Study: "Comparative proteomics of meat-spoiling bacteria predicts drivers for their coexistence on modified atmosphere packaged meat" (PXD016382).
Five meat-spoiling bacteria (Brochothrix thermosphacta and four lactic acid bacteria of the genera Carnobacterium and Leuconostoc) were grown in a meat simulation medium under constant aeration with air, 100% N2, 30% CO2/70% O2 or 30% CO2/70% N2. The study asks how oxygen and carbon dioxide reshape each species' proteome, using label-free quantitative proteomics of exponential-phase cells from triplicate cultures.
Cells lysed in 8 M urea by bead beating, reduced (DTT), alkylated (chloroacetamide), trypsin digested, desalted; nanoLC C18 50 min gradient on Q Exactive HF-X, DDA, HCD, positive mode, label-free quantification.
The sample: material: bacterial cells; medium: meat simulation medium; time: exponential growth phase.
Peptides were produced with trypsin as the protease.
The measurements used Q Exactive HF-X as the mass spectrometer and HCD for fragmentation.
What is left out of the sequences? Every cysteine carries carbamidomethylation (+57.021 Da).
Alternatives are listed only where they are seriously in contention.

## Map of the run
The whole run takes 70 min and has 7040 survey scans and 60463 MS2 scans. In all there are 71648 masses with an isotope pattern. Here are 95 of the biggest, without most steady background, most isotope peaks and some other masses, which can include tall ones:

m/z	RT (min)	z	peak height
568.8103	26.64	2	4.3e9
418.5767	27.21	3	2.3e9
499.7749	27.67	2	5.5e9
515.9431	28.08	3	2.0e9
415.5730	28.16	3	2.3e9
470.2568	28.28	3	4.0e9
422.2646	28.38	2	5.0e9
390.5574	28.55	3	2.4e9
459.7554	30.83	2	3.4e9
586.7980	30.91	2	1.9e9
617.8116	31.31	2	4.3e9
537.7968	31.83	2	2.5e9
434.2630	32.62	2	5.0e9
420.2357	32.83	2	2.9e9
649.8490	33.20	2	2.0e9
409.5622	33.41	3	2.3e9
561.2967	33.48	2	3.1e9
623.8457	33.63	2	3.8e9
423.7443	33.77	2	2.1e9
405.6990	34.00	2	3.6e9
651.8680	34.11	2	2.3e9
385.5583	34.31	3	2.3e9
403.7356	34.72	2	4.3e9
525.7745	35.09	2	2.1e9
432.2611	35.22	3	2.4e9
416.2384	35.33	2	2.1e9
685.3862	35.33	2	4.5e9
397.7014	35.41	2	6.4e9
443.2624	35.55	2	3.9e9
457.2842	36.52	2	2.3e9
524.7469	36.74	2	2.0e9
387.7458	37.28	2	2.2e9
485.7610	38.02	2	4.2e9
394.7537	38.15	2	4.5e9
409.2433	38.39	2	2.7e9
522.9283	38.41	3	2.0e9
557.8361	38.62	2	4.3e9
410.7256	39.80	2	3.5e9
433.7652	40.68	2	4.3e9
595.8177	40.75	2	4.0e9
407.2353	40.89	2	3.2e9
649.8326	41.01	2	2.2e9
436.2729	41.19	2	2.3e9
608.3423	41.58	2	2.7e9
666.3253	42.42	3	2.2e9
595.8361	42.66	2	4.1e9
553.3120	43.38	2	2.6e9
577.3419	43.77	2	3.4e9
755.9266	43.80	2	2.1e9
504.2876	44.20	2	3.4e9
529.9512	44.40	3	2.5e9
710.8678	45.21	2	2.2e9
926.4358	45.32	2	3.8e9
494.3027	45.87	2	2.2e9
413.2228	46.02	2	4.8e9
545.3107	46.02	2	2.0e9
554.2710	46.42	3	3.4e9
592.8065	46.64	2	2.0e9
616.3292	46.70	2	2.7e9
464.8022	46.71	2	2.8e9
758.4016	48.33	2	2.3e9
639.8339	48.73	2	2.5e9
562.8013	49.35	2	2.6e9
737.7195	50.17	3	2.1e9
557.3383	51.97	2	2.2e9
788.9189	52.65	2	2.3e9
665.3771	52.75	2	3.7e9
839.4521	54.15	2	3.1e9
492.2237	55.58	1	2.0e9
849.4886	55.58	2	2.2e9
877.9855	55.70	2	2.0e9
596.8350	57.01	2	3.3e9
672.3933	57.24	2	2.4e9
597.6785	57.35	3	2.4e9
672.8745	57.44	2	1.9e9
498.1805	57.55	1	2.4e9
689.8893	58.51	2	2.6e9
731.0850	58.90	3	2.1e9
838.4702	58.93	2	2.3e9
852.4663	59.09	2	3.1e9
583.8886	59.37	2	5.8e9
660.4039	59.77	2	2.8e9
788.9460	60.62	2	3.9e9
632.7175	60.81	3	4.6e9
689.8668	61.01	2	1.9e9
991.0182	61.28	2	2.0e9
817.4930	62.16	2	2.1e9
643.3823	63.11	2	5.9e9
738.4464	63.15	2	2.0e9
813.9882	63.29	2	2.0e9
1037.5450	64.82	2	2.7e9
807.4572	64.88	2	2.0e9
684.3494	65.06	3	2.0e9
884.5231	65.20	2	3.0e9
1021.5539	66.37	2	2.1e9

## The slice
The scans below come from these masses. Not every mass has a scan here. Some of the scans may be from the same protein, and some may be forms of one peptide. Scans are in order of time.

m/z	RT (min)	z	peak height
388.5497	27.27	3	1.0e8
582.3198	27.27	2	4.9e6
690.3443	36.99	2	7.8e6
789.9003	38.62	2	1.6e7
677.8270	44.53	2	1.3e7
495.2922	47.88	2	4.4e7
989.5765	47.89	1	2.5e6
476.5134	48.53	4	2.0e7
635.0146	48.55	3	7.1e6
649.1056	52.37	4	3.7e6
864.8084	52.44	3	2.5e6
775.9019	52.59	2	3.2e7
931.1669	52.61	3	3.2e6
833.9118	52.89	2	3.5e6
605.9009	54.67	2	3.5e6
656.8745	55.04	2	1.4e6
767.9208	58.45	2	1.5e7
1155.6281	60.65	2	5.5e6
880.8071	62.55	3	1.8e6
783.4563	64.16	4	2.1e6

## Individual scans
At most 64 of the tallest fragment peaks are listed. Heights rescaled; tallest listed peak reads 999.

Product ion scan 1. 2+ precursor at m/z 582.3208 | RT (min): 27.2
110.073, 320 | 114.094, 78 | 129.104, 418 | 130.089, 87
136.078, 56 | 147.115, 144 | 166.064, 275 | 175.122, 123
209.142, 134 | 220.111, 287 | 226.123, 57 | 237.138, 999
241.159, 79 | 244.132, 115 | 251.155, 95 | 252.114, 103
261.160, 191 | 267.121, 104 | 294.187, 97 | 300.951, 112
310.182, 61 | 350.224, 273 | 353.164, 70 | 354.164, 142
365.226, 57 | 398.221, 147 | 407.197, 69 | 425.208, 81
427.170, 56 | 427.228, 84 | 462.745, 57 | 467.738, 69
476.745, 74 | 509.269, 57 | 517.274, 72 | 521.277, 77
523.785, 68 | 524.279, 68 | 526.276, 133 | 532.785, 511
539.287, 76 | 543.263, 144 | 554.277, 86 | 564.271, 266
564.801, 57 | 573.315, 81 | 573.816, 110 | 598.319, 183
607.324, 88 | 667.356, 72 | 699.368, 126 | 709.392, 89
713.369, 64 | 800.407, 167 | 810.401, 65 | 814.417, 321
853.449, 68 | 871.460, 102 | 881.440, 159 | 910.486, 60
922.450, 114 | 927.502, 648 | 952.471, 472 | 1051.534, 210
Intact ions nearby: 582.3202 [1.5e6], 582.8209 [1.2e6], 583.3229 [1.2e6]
Possible sequences: {"VHLTDSIHNK": "very strong, 99%"}
Protein: ABC transporter ATP-binding protein (yhcH, A0A1D2JW17)
Fragment assignments: 110.073 (imm(H)), 129.104 (y1-H2O), 130.089 (y1-NH3), 147.115 (y1), 209.142 (a2), 237.138 (b2), 244.132 (y2-NH3), 251.155 (int(HL)), 252.114 (int(HN)), 261.160 (y2), 350.224 (b3), 398.221 (y3), 509.269 (b9^2), 523.785 (y9-H2O^2), 532.785 (y9^2), 573.315 (precursor-H2O^2), 573.816 (precursor-H2O^2 isotope), 713.369 (y6), 814.417 (y7), 927.502 (y8)

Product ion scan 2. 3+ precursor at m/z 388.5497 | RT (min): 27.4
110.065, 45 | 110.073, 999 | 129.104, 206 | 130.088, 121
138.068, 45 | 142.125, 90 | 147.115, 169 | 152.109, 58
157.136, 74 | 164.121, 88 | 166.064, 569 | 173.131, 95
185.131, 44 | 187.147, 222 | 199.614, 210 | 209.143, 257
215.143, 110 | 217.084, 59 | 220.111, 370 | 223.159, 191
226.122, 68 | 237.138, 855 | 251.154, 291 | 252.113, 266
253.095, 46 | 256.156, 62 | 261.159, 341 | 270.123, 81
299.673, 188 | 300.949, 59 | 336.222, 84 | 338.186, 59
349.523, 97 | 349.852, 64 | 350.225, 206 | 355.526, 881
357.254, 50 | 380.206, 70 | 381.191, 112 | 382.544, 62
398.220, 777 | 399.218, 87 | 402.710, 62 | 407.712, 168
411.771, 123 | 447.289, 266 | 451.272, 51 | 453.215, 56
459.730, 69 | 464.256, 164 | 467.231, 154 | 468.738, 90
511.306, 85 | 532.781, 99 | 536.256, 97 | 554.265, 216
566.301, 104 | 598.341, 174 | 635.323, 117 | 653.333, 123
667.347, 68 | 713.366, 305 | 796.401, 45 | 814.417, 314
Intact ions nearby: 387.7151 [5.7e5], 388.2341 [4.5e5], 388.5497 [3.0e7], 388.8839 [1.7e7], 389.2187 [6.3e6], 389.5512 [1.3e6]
The same neutral mass as scan 1, in a different charge state and at about the same time. The peaks in common include scan 1's b2, b3, y1, y2, y3, y6, y7 and y9^2.
Possible sequences: {"VHLTDSIHNK": "very strong, 99%"}
Protein: ABC transporter ATP-binding protein (yhcH, A0A1D2JW17)
Fragment assignments: 110.073 (imm(H)), 129.104 (y1-H2O), 130.088 (y1-NH3), 147.115 (y1), 187.147 (int(LT-CO)), 199.614 (y3^2), 209.143 (a2), 215.143 (int(LT)), 217.084 (int(TD)), 223.159 (int(HL-CO)), 237.138 (b2), 251.154 (int(HL)), 252.113 (int(HN)), 256.156 (y4^2), 261.159 (y2), 299.673 (y5^2), 338.186 (int(SIH)), 350.225 (b3), 355.526 (y9^3), 381.191 (y3-NH3), 382.544 (precursor-H2O^3), 398.220 (y3), 407.712 (y7^2), 451.272 (b4), 453.215 (int(DSIH)), 464.256 (y8^2), 467.231 (int(HLTD)), 511.306 (y4), 532.781 (y9^2), 566.301 (b5), 598.341 (y5), 635.323 (b6-H2O), 653.333 (b6), 713.366 (y6), 796.401 (y7-H2O), 814.417 (y7)

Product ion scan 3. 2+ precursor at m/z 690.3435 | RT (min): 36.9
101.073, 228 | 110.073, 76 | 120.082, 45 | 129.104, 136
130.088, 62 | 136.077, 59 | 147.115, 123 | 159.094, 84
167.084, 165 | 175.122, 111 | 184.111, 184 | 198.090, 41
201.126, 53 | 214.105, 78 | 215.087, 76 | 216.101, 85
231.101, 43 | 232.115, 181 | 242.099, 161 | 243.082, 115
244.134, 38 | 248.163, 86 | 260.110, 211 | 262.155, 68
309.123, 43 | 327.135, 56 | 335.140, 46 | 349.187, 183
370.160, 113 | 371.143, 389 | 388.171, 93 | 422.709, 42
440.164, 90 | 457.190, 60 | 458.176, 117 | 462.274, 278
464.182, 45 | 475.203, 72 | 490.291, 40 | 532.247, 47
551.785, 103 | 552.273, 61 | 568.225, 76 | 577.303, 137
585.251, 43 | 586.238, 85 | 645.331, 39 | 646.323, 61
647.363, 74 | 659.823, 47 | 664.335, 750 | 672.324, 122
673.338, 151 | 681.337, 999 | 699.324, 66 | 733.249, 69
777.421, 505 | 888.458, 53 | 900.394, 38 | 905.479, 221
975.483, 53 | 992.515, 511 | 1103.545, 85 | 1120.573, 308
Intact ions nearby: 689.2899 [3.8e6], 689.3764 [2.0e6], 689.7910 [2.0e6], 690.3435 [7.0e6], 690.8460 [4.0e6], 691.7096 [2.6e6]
Possible sequences: {"QMQSQISDLSSR": "very strong, 99%"}
Protein: DNA-directed DNA polymerase (dnaX, A0A2X0R161)
Fragment assignments: 101.073 (a1), 175.122 (y1), 198.090 (int(QS-H2O)), 201.126 (int(IS)), 216.101 (int(QS)), 232.115 (a2), 242.099 (b2-H2O), 243.082 (b2-NH3), 260.110 (b2), 262.155 (y2), 349.187 (y3), 370.160 (b3-H2O), 371.143 (b3-NH3), 388.171 (b3), 457.190 (b4-H2O), 458.176 (b4-NH3), 462.274 (y4), 475.203 (b4), 551.785 (y10-H2O^2), 552.273 (y10-NH3^2), 577.303 (y5), 585.251 (b5-H2O), 586.238 (b5-NH3), 646.323 (y6-H2O), 664.335 (y6), 681.337 (precursor-H2O^2), 699.324 (b6-NH3), 777.421 (y7), 888.458 (y8-NH3), 900.394 (b8-H2O), 905.479 (y8), 975.483 (y9-NH3), 992.515 (y9), 1103.545 (y10-NH3), 1120.573 (y10)

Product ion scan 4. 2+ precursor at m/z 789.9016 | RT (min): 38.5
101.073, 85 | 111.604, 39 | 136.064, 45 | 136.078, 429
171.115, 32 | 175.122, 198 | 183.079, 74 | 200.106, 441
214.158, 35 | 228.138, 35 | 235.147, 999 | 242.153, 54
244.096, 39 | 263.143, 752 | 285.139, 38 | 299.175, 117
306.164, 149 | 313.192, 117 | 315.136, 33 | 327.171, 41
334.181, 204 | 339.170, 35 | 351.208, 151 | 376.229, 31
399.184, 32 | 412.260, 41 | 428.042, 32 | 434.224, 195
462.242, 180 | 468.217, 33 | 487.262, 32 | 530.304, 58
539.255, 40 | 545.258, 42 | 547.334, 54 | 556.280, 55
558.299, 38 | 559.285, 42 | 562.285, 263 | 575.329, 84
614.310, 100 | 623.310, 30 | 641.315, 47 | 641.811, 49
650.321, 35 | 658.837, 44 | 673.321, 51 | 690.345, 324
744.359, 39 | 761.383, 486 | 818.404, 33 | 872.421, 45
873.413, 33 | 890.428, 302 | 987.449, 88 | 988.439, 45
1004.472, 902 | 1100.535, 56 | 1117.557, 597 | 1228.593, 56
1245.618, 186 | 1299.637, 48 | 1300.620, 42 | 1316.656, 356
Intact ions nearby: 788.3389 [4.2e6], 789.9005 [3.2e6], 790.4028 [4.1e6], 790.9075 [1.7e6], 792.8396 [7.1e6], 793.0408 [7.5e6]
Possible sequences: {"YVAQLNEAQQQMR": "very strong, 99%"}
Protein: DNA-directed DNA polymerase (dnaX, A0A2X0R161)
Fragment assignments: 101.073 (imm(Q)), 136.078 (imm(Y)), 171.115 (int(VA)), 175.122 (y1), 200.106 (int(AQ)), 214.158 (int(QL-CO)), 228.138 (int(LN)), 235.147 (a2), 242.153 (int(QL)), 244.096 (int(NE)), 263.143 (b2), 299.175 (int(VAQ)), 306.164 (y2), 313.192 (int(AQL)), 315.136 (int(NEA)), 334.181 (b3), 412.260 (int(VAQL)), 434.224 (y3), 462.242 (b4), 545.258 (y4-NH3), 547.334 (a5), 558.299 (b5-NH3), 559.285 (y9^2), 562.285 (y4), 575.329 (b5), 614.310 (y10-H2O^2), 623.310 (y10^2), 650.321 (y11-NH3^2), 658.837 (y11^2), 673.321 (y5-NH3), 690.345 (y5), 744.359 (y6-NH3), 761.383 (y6), 872.421 (b8-NH3), 890.428 (y7), 987.449 (y8-NH3), 1004.472 (y8), 1100.535 (y9-NH3), 1117.557 (y9), 1228.593 (y10-NH3), 1245.618 (y10), 1299.637 (y11-NH3), 1316.656 (y11)

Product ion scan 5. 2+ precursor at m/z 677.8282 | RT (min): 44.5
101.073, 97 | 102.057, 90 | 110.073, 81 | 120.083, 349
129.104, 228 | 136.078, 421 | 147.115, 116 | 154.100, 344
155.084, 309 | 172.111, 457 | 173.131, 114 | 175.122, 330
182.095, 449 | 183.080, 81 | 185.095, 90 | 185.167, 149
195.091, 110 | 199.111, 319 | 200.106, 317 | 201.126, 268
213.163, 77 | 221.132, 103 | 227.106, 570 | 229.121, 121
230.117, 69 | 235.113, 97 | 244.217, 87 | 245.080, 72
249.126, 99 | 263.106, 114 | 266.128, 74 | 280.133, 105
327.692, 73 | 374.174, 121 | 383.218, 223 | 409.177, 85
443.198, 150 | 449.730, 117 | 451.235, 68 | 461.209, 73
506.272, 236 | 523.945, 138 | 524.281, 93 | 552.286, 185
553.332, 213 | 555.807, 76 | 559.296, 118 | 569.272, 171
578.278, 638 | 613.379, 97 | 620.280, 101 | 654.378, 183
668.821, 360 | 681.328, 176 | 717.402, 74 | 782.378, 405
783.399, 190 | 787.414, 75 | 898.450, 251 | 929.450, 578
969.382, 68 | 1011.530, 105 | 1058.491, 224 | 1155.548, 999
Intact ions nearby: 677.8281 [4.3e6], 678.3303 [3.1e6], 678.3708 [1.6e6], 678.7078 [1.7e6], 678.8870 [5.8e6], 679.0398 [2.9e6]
Possible sequences: {"QAPEFTETFER": "very strong, 99%"}
Protein: DNA-directed DNA polymerase (dnaX, A0A2X0R161)
Fragment assignments: 101.073 (a1), 102.057 (imm(E)), 120.083 (imm(F)), 172.111 (a2), 175.122 (y1), 182.095 (b2-H2O), 183.080 (b2-NH3), 199.111 (int(PE-CO)), 200.106 (b2), 221.132 (int(FT-CO)), 227.106 (int(PE)), 249.126 (int(FT)), 280.133 (b3-NH3), 374.174 (int(PEF)), 409.177 (b4-NH3), 451.235 (y3), 552.286 (y4), 569.272 (y9-H2O^2), 578.278 (y9^2), 668.821 (precursor-H2O^2), 681.328 (y5), 782.378 (y6), 929.450 (y7), 1058.491 (y8), 1155.548 (y9)

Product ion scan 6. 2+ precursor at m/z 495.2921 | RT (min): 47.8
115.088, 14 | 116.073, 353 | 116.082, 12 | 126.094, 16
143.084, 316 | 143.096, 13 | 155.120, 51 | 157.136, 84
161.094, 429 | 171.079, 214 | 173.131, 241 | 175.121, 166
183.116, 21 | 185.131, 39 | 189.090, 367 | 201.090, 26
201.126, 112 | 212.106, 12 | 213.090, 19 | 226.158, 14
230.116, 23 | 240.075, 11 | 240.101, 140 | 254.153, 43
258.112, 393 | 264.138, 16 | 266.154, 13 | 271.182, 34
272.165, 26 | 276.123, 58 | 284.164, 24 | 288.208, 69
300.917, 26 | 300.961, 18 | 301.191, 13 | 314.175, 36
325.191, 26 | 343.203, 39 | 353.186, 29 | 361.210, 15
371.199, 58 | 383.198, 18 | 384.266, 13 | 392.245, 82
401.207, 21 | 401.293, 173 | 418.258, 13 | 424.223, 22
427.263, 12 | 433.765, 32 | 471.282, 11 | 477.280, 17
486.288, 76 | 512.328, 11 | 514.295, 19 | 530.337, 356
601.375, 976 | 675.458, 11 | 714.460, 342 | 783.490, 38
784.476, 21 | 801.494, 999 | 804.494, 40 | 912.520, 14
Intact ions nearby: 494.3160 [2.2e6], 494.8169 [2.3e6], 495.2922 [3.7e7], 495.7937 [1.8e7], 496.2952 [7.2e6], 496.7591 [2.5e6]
Possible sequences: {"STSLAEIIR": "very strong, 99%"}
Protein: ABC transporter ATP-binding protein (yhcH, A0A1D2JW17)
Fragment assignments: 157.136 (int(LA-CO)), 161.094 (a2), 171.079 (b2-H2O), 173.131 (int(SL-CO)), 175.121 (y1), 183.116 (int(SL-H2O)), 185.131 (int(LA)), 189.090 (b2), 201.090 (int(AE)), 201.126 (int(SL)), 254.153 (int(SLA-H2O)), 258.112 (b3-H2O), 271.182 (y2-NH3), 272.165 (int(SLA)), 276.123 (b3), 288.208 (y2), 301.191 (y5^2), 314.175 (int(LAE)), 371.199 (b4-H2O), 384.266 (y3-NH3), 392.245 (y7-H2O^2), 401.207 (int(SLAE)), 401.293 (y3), 427.263 (int(LAEI)), 486.288 (precursor-H2O^2), 512.328 (y4-H2O), 530.337 (y4), 601.375 (y5), 714.460 (y6), 783.490 (y7-H2O), 801.494 (y7)

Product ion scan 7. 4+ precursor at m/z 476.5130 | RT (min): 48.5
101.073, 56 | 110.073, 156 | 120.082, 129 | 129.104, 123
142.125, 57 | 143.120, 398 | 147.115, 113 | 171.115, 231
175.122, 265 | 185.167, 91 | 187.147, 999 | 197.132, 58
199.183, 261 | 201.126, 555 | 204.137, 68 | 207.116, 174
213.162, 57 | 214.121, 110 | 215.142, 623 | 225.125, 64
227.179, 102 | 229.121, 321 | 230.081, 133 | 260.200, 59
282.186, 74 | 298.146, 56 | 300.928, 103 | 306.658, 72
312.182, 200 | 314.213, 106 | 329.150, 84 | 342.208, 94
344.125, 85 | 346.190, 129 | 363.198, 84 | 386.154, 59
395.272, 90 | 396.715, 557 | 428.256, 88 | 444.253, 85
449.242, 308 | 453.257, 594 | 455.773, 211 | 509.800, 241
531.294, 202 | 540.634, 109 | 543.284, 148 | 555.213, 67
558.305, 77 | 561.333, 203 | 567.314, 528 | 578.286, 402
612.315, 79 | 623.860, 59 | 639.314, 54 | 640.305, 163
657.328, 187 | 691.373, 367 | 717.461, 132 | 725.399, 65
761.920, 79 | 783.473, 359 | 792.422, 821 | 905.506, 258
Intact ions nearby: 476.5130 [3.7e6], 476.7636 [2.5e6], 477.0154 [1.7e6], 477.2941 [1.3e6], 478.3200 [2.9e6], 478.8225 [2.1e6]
Possible sequences: {"TLVNDNIDIITLEHHR": "very strong, 99%"}
Protein: ABC transporter ATP-binding protein (yhcH, A0A1D2JW17)
Fragment assignments: 110.073 (imm(H)), 175.122 (y1), 185.167 (int(LV-CO)), 187.147 (a2), 197.132 (b2-H2O), 199.183 (int(II-CO)), 201.126 (int(ID-CO)), 213.162 (int(LV)), 214.121 (int(VN)), 215.142 (b2), 225.125 (y3^2), 227.179 (int(II)), 229.121 (int(ID)), 230.081 (int(ND)), 312.182 (y2), 314.213 (b3), 329.150 (int(VND)), 342.208 (int(IDI)), 344.125 (int(NDN)), 346.190 (y5^2), 396.715 (y6^2), 428.256 (b4), 444.253 (y7-H2O^2), 449.242 (y3), 453.257 (y7^2), 509.800 (y8^2), 543.284 (b5), 558.305 (y9-H2O^2), 567.314 (y9^2), 578.286 (y4), 623.860 (y10^2), 639.314 (b6-H2O), 640.305 (b6-NH3), 657.328 (b6), 691.373 (y5), 792.422 (y6), 905.506 (y7)

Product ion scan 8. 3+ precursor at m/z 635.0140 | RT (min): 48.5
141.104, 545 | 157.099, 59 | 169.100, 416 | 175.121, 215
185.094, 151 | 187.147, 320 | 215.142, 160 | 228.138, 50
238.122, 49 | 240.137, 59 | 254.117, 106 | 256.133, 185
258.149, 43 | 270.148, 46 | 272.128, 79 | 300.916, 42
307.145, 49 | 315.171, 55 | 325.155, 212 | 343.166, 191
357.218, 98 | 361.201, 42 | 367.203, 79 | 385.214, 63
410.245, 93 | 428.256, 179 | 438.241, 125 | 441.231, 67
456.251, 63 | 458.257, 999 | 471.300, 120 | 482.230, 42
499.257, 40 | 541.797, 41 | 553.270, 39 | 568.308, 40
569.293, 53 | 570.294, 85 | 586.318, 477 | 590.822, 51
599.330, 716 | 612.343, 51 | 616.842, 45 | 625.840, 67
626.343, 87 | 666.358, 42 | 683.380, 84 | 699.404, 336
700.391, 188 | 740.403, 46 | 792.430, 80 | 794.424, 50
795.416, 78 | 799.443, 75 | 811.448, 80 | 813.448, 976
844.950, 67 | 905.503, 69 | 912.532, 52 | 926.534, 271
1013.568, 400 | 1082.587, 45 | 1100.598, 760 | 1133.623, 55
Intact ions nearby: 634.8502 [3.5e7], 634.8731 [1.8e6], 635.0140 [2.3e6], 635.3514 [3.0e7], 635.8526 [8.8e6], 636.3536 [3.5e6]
Same neutral mass as scan 7, in a different charge state and at about the same time. Shared peaks include that scan's b2, b4, y1 and y7.
Possible sequences: {"TLVNDNIDIITLEHHR": "strong, 90%"}
Protein: ABC transporter ATP-binding protein (yhcH, A0A1D2JW17)
Fragment assignments: 175.121 (y1), 187.147 (a2), 215.142 (b2), 410.245 (b4-H2O), 428.256 (b4), 795.416 (y13^2), 844.950 (y14^2), 905.503 (y7), 1133.623 (y9)
Likely co-fragmented peptide: APSSINLQPWR/2 at m/z 634.85, with 169.100 (b2), 256.133 (b3), 343.166 (b4), 361.201 (y2), 456.251 (b5), 458.257 (y3), 570.294 (b6), 586.318 (y4), 683.380 (b7), 699.404 (y5), 813.448 (y6), 926.534 (y7), 1013.568 (y8), 1100.598 (y9)

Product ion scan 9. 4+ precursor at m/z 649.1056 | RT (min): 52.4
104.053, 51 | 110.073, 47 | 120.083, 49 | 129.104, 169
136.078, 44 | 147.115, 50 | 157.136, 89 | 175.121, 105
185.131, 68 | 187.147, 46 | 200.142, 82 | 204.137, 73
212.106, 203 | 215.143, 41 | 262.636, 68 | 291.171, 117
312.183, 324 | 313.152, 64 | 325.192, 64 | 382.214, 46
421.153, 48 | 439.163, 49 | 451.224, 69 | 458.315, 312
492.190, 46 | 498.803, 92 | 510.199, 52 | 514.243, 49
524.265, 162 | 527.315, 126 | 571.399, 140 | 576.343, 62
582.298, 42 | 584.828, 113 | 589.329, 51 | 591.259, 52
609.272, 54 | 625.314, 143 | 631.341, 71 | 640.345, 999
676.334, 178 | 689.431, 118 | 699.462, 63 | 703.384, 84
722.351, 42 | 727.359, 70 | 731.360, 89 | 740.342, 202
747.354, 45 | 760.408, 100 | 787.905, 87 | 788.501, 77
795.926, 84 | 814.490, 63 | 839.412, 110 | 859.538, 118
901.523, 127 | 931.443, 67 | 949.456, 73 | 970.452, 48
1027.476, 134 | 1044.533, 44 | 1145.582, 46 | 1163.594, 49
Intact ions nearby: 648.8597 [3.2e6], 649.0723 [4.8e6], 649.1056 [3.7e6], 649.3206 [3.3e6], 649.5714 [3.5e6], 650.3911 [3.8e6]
Possible sequences: {"AKVETNAIHNVLDNATSDQLGLIR as its M+1 isotope": "strong, 95%", "AKVETNAIHNVLDN[Deamidated]ATSDQLGLIR": "very weak, 5%"}
The 1 Da shift has two readings: isotope or deamidation.
Protein: DNA-directed DNA polymerase (dnaX, A0A2X0R161)
Fragment assignments under the best match: 110.073 (imm(H)), 175.121 (y1), 200.142 (b2), 458.315 (y4), 571.399 (y5), 589.329 (b11^2), 699.462 (y6), 703.384 (b13^2), 760.408 (b14^2), 795.926 (b15^2), 814.490 (y7), 901.523 (y8)

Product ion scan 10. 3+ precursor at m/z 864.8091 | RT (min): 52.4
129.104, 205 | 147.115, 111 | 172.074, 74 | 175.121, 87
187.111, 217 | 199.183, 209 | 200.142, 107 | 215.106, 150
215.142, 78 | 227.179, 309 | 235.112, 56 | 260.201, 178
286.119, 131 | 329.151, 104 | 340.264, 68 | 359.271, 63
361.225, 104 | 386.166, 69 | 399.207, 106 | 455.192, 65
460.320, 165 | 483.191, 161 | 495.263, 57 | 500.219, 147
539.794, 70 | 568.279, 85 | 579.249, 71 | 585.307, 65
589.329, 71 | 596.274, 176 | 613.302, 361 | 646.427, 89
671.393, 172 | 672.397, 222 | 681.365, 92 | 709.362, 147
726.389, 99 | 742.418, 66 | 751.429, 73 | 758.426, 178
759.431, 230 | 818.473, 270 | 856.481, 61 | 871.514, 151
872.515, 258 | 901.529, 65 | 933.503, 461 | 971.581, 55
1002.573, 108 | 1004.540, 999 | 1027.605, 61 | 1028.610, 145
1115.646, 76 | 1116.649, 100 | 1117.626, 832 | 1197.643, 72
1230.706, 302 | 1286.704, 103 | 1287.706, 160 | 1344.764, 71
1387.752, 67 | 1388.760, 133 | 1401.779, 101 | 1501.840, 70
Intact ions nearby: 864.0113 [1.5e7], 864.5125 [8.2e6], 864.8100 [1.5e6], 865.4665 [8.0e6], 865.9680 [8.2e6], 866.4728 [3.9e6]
Possible sequences: {"AKVETNAIHNVLDNATSDQLGLIR": "weak, 60%"}
Protein: DNA-directed DNA polymerase (dnaX, A0A2X0R161), if the peptide is right
Fragment assignments: 175.121 (y1), 200.142 (b2), 539.794 (b10^2), 589.329 (b11^2), 901.529 (y8), 1002.573 (y9), 1387.752 (b13-H2O)
Likely co-fragmented peptide: DVNGNLLADGDSVTVIK/2 at m/z 865.47, with 147.115 (y1), 215.106 (b2), 260.201 (y2), 329.151 (b3), 359.271 (y3), 460.320 (y4), 500.219 (b5), 613.302 (b6), 646.427 (y6), 726.389 (b7), 818.473 (y8), 933.503 (y9), 1004.540 (y10), 1117.626 (y11), 1230.706 (y12), 1344.764 (y13), 1401.779 (y14)

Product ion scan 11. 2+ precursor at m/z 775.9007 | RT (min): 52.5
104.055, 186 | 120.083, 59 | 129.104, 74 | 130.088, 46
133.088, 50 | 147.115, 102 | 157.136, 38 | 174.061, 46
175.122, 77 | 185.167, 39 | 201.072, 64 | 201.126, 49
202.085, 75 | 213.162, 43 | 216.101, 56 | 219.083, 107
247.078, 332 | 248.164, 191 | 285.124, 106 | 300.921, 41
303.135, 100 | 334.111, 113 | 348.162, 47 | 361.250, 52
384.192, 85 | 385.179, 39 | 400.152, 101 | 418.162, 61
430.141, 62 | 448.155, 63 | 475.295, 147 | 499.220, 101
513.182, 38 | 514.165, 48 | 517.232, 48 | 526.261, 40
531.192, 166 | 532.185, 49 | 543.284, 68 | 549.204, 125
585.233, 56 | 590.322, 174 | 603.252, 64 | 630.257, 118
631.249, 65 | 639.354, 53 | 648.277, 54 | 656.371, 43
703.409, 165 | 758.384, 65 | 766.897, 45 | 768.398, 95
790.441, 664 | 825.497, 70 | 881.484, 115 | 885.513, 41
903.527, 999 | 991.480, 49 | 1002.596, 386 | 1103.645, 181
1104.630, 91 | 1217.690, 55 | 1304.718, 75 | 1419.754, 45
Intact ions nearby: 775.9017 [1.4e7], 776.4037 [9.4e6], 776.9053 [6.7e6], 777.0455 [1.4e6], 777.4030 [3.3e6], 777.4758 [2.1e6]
Possible sequences: {"MDSNTVLSLDNITK": "very strong, 99%"}
Protein: ABC transporter ATP-binding protein (yhcH, A0A1D2JW17)
Fragment assignments: 104.055 (imm(M)), 129.104 (y1-H2O), 130.088 (y1-NH3), 147.115 (y1), 185.167 (int(VL-CO)), 201.126 (int(TV)), 202.085 (int(SN)), 213.162 (int(VL)), 216.101 (int(NT)), 219.083 (a2), 247.078 (b2), 248.164 (y2), 285.124 (int(SNT-H2O)), 303.135 (int(SNT)), 334.111 (b3), 361.250 (y3), 418.162 (int(DSNT)), 430.141 (b4-H2O), 448.155 (b4), 475.295 (y4), 531.192 (b5-H2O), 549.204 (b5), 590.322 (y5), 630.257 (b6-H2O), 631.249 (b6-NH3), 648.277 (b6), 703.409 (y6), 766.897 (precursor-H2O^2), 790.441 (y7), 885.513 (y8-H2O), 903.527 (y8), 1002.596 (y9), 1103.645 (y10), 1217.690 (y11), 1304.718 (y12), 1419.754 (y13)

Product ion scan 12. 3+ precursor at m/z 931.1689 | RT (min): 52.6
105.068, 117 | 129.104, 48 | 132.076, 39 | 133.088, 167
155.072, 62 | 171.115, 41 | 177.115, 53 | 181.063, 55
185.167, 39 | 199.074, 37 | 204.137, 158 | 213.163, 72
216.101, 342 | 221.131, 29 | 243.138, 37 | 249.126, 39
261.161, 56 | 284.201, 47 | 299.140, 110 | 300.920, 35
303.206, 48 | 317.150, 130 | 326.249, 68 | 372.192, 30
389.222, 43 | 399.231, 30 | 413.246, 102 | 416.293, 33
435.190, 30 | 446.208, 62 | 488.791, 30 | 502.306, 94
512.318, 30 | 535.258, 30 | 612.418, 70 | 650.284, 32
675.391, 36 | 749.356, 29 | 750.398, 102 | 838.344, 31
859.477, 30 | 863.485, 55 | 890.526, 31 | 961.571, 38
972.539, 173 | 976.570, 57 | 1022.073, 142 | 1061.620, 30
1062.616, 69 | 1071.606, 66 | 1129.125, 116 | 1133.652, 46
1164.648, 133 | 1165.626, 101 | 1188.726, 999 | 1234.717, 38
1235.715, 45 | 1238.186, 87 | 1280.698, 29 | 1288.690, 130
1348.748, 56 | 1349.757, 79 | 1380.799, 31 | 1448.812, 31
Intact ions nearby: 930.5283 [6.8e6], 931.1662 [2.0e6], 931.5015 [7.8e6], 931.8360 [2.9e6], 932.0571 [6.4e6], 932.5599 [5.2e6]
Possible sequences: {"SQTFADVVGQQHITHTLQNAILQNK": "strong, 90%"}
Protein: DNA-directed DNA polymerase (dnaX, A0A2X0R161)
Fragment assignments: 129.104 (y1-H2O), 199.074 (b2-NH3), 216.101 (b2), 261.161 (y2), 299.140 (b3-H2O), 317.150 (b3), 372.192 (y3-NH3), 389.222 (y3), 446.208 (b4-H2O), 502.306 (y4), 535.258 (b5), 650.284 (b6), 749.356 (b7), 972.539 (y17^2), 1022.073 (y18^2), 1071.606 (y19^2), 1129.125 (y20^2), 1164.648 (y21^2), 1238.186 (y22^2), 1288.690 (y23^2)
Likely co-fragmented peptide: VAIEVNTATANYPVLVGK/2 at m/z 930.03, with 171.115 (b2), 204.137 (y2), 284.201 (b3), 303.206 (y3), 413.246 (b4), 416.293 (y4), 512.318 (b5), 612.418 (y6), 1061.620 (y10)

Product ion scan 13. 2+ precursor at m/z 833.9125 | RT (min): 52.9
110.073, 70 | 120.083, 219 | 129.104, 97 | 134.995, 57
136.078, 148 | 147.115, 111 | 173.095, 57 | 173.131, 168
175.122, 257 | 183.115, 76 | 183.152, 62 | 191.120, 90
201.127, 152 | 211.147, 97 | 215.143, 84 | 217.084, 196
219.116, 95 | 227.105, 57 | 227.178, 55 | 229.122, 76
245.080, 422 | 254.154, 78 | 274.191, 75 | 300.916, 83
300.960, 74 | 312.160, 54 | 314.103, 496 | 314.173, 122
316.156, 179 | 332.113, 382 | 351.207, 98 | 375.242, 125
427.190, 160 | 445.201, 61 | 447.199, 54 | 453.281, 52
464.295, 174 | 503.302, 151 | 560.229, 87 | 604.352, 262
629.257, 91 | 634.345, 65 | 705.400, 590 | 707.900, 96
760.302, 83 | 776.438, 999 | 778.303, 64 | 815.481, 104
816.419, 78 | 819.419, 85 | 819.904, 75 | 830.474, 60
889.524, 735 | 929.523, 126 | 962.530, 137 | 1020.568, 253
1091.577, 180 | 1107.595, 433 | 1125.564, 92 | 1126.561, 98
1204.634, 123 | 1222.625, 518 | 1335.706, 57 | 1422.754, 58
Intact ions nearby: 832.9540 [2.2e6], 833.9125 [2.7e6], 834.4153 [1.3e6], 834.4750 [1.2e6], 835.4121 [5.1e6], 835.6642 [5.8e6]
Possible sequences: {"DESLDSMLATTQTVR": "very strong, 99%"}
Protein: ABC transporter ATP-binding protein (yhcH, A0A1D2JW17)
Fragment assignments: 173.095 (int(AT)), 173.131 (int(SL-CO)), 175.122 (y1), 183.115 (int(SL-H2O)), 201.127 (int(SL)), 217.084 (a2), 229.122 (int(LD)), 245.080 (b2), 274.191 (y2), 314.103 (b3-H2O), 316.156 (int(SLD)), 332.113 (b3), 375.242 (y3), 427.190 (b4-H2O), 445.201 (b4), 447.199 (int(LDSM)), 503.302 (y4), 560.229 (b5), 604.352 (y5), 629.257 (b6-H2O), 705.400 (y6), 760.302 (b7-H2O), 776.438 (y7), 778.303 (b7), 889.524 (y8), 1020.568 (y9), 1107.595 (y10), 1222.625 (y11), 1335.706 (y12), 1422.754 (y13)

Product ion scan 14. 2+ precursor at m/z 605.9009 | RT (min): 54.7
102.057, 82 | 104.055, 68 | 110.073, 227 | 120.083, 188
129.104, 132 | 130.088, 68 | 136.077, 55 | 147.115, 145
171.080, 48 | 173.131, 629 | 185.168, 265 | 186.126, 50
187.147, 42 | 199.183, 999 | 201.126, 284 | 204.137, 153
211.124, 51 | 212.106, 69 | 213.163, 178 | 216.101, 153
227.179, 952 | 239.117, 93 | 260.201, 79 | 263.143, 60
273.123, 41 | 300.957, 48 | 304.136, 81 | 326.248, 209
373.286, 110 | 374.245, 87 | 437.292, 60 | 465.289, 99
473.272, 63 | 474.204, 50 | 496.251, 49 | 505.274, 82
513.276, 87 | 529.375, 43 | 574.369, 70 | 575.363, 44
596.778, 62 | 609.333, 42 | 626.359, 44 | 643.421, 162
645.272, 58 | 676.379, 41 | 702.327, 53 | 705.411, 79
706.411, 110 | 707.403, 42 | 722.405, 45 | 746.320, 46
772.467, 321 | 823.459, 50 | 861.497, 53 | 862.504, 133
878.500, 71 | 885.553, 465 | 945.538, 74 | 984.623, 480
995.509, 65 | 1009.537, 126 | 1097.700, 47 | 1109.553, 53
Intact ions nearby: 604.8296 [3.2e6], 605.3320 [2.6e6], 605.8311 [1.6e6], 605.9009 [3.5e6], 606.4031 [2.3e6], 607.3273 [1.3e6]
Possible sequences: {"LLVLENGVIIK": "very strong, 99%"}
Protein: ABC transporter ATP-binding protein (yhcH, A0A1D2JW17)
Fragment assignments: 102.057 (imm(E)), 129.104 (y1-H2O), 130.088 (y1-NH3), 147.115 (y1), 185.168 (int(LV-CO)), 199.183 (a2), 213.163 (int(LV)), 227.179 (b2), 260.201 (y2), 326.248 (b3), 373.286 (y3), 529.375 (y5), 643.421 (y6), 772.467 (y7), 885.553 (y8), 984.623 (y9), 1097.700 (y10)

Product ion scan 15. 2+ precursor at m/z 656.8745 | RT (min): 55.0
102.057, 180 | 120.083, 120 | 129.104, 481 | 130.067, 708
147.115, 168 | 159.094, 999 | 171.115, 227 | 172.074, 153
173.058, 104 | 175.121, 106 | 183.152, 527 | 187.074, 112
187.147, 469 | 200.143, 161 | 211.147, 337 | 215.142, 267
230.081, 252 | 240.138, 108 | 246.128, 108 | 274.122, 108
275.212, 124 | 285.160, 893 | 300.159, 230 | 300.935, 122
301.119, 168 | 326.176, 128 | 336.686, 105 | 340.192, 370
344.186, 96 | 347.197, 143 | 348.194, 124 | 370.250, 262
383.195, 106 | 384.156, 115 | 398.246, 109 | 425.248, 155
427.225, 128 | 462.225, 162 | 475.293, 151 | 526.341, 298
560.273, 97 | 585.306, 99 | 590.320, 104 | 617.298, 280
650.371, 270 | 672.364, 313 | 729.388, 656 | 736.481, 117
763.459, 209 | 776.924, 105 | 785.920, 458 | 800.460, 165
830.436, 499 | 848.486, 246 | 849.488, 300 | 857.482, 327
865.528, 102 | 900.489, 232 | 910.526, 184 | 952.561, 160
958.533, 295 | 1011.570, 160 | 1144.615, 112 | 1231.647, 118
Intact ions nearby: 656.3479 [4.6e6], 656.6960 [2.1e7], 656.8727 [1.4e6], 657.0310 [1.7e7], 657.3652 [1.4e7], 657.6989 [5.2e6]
Possible sequences: {"GEILGLLGPN[Deamidated]GSGK": "weak, 55%"}
Protein: ABC transporter ATP-binding protein (yhcH, A0A1D2JW17), if the peptide is right
Fragment assignments: 102.057 (imm(E)), 129.104 (y1-H2O), 147.115 (y1), 187.074 (b2), 300.159 (b3), 348.194 (y4), 560.273 (y6), 617.298 (y7), 900.489 (y10)

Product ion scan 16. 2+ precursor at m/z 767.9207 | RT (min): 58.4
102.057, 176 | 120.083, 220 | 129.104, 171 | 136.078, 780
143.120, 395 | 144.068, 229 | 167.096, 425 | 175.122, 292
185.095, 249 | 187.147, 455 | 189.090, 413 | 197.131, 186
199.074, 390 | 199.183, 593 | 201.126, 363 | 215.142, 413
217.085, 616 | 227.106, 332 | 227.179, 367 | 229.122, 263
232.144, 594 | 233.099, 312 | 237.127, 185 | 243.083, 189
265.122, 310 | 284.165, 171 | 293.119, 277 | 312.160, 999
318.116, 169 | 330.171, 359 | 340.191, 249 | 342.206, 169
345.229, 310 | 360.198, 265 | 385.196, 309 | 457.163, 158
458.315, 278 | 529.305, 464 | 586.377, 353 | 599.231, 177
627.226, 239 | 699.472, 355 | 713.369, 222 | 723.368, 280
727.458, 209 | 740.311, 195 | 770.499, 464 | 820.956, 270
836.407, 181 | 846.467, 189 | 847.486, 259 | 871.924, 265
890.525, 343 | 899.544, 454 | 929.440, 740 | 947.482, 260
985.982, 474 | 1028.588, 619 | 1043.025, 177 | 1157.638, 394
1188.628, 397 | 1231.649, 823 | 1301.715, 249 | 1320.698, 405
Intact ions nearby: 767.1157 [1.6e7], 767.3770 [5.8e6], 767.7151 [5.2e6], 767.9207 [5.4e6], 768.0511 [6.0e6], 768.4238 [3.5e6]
Possible sequences: {"ITYEEEALQIIGR": "very strong, 99%"}
Protein: DNA-directed DNA polymerase (dnaX, A0A2X0R161)
Fragment assignments: 102.057 (imm(E)), 136.078 (imm(Y)), 175.122 (y1), 187.147 (a2), 197.131 (b2-H2O), 215.142 (b2), 232.144 (y2), 345.229 (y3), 360.198 (b3-H2O), 458.315 (y4), 586.377 (y5), 770.499 (y7), 899.544 (y8), 1028.588 (y9), 1157.638 (y10), 1320.698 (y11)

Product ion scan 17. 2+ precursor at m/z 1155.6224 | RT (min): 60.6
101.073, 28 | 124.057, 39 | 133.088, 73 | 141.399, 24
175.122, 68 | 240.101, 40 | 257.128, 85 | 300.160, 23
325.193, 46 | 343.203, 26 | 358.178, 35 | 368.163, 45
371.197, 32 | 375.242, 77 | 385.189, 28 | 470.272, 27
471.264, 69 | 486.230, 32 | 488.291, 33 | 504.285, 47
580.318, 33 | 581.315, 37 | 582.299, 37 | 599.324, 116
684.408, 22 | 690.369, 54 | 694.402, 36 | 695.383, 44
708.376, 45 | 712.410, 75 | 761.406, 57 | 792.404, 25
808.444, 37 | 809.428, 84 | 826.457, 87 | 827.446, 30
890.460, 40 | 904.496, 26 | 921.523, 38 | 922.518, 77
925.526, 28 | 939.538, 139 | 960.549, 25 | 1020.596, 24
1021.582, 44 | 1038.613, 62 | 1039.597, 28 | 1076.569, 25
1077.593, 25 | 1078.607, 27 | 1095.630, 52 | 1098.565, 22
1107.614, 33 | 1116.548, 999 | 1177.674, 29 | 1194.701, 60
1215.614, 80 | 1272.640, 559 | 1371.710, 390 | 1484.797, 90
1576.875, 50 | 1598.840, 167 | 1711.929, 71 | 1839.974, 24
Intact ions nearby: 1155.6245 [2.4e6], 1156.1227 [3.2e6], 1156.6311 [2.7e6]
Possible sequences: {"LTQQQLNIVGVPEEAWESIR": "very strong, 99%"}
Protein: DNA-directed DNA polymerase (dnaX, A0A2X0R161)
Fragment assignments: 101.073 (imm(Q)), 175.122 (y1), 257.128 (int(QQ)), 325.193 (b3-H2O), 343.203 (b3), 358.178 (int(TQQ)), 375.242 (y3), 385.189 (int(QQQ)), 471.264 (b4), 504.285 (y4), 581.315 (b5-H2O), 582.299 (b5-NH3), 599.324 (b5), 690.369 (y5), 694.402 (b6-H2O), 695.383 (b6-NH3), 712.410 (b6), 761.406 (y6), 808.444 (b7-H2O), 809.428 (b7-NH3), 826.457 (b7), 921.523 (b8-H2O), 922.518 (b8-NH3), 939.538 (b8), 1020.596 (b9-H2O), 1021.582 (b9-NH3), 1038.613 (b9), 1078.607 (b10-NH3), 1095.630 (b10), 1116.548 (y9), 1177.674 (b11-NH3), 1194.701 (b11), 1215.614 (y10), 1272.640 (y11), 1371.710 (y12), 1484.797 (y13), 1598.840 (y14), 1711.929 (y15), 1839.974 (y16)

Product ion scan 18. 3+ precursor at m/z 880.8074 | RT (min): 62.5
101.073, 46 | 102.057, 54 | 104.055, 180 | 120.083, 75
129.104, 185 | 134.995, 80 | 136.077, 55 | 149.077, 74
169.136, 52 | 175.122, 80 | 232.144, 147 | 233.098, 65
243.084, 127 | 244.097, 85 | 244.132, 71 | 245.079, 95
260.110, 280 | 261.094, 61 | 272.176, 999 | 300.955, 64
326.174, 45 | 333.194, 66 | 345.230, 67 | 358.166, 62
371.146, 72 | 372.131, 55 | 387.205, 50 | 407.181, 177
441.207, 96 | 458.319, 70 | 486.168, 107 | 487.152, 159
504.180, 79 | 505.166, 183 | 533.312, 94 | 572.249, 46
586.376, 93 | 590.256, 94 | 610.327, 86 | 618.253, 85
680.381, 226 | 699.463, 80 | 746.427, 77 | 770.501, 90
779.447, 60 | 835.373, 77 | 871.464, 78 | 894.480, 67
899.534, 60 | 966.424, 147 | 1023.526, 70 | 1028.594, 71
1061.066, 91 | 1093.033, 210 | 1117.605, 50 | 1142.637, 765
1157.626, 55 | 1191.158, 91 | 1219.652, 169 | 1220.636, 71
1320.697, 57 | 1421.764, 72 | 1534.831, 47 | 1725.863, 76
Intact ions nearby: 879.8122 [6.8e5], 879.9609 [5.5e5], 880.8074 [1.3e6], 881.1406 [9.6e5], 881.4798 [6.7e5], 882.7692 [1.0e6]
Against scan 16, the neutral mass is about 1105.57 Da heavier. The peaks in common include scan 16's y2, y3, y4, y5, y7, y8, y9 and y10. Moved by the same mass: that scan's b2 to 1320.697 (b11 here).
Possible sequences: {"MQFILDTEKITYEEEALQIIGR": "very strong, 99%"}
Protein: DNA-directed DNA polymerase (dnaX, A0A2X0R161)
Fragment assignments: 101.073 (imm(Q)), 102.057 (imm(E)), 104.055 (imm(M)), 120.083 (imm(F)), 136.077 (imm(Y)), 175.122 (y1), 232.144 (y2), 243.084 (b2-NH3), 260.110 (b2), 345.230 (y3), 407.181 (b3), 458.319 (y4), 586.376 (y5), 610.327 (b10^2), 699.463 (y6), 770.501 (y7), 899.534 (y8), 1028.594 (y9), 1061.066 (y18^2), 1117.605 (y19^2), 1157.626 (y10), 1191.158 (y20^2), 1219.652 (b10), 1320.697 (b11), 1421.764 (y12), 1534.831 (y13)
Likely co-fragmented peptide: EMQDIPDALFIVDPR/2 at m/z 879.95, with 261.094 (b2), 272.176 (y2), 387.205 (y3), 504.180 (b4), 746.427 (y6), 1142.637 (y10)

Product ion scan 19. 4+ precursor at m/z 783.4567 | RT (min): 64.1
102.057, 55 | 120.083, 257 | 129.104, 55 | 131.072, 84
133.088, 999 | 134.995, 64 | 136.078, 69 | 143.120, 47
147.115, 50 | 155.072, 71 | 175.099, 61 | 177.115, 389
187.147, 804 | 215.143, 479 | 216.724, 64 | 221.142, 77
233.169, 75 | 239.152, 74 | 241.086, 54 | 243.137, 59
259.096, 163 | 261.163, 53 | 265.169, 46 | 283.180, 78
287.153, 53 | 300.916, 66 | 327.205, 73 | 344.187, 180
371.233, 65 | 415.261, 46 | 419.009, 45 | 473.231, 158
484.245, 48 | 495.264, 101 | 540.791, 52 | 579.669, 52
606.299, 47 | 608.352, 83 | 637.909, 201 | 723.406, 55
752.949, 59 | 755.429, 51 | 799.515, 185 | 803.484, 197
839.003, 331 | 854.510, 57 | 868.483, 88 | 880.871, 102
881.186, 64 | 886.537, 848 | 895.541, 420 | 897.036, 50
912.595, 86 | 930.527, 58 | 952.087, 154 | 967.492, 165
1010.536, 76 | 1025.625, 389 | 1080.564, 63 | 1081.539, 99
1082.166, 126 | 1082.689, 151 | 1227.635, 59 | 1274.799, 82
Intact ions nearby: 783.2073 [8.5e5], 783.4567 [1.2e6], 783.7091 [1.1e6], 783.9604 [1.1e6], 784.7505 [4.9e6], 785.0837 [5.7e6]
Possible sequences: {"TLEEPPSNVIFILATTEPHKLPLTIISR as its M+1 isotope": "strong, 90%"}
Protein: DNA-directed DNA polymerase (dnaX, A0A2X0R161)
Fragment assignments: 102.057 (imm(E)), 120.083 (imm(F)), 187.147 (a2), 215.143 (b2), 233.169 (int(IF-CO)), 241.086 (int(EE-H2O)), 243.137 (int(LE)), 259.096 (int(EE)), 261.163 (int(IF)), 327.205 (int(NVI)), 344.187 (b3), 415.261 (int(TIIS)), 473.231 (b4), 495.264 (int(PPSNV)), 608.352 (int(PPSNVI)), 637.909 (y11^2), 752.949 (y13^2), 799.515 (y7), 803.484 (y14^2), 839.003 (y15^2), 886.537 (y16-H2O^2), 895.541 (y16^2), 912.595 (y8), 952.087 (y17^2), 967.492 (b9), 1025.625 (y18^2), 1080.564 (b10), 1082.166 (y19^2), 1227.635 (b11), 1274.799 (y11)

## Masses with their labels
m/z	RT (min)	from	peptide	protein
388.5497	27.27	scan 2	VHLTDSIHNK	yhcH
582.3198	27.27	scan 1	VHLTDSIHNK	yhcH
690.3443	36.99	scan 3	QMQSQISDLSSR	dnaX
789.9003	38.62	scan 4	YVAQLNEAQQQMR	dnaX
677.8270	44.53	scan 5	QAPEFTETFER	dnaX
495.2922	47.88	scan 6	STSLAEIIR	yhcH
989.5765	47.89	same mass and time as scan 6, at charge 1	STSLAEIIR	yhcH
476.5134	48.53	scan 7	TLVNDNIDIITLEHHR	yhcH
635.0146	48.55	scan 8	TLVNDNIDIITLEHHR	yhcH
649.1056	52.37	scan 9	AKVETNAIHNVLDNATSDQLGLIR as its M+1 isotope	dnaX
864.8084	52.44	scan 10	AKVETNAIHNVLDNATSDQLGLIR (uncertain)	dnaX, if the peptide is right
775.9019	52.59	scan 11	MDSNTVLSLDNITK	yhcH
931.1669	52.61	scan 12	SQTFADVVGQQHITHTLQNAILQNK	dnaX
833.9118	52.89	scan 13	DESLDSMLATTQTVR	yhcH
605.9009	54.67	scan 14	LLVLENGVIIK	yhcH
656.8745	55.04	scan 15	GEILGLLGPN[Deamidated]GSGK (uncertain)	yhcH, if the peptide is right
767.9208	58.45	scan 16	ITYEEEALQIIGR	dnaX
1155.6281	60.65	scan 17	LTQQQLNIVGVPEEAWESIR	dnaX
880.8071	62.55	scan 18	MQFILDTEKITYEEEALQIIGR	dnaX
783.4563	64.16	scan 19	TLEEPPSNVIFILATTEPHKLPLTIISR as its M+1 isotope	dnaX

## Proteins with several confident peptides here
- Scans 1, 2, 6, 7, 8, 11, 13 and 14: 6 peptides of ABC transporter ATP-binding protein (yhcH, A0A1D2JW17). These scans cover residues 1-14, 123-132, 206-231 and 264-288 of its 305 residues. Scan 15 may belong here too.
- Scans 3, 4, 5, 9, 12, 16, 17, 18 and 19: 9 peptides of DNA-directed DNA polymerase (dnaX, A0A2X0R161). These scans cover residues 13-37, 144-171, 189-210, 299-309, 331-343, 397-408, 435-458 and 519-538 of its 595 residues. Scan 10 may belong here too.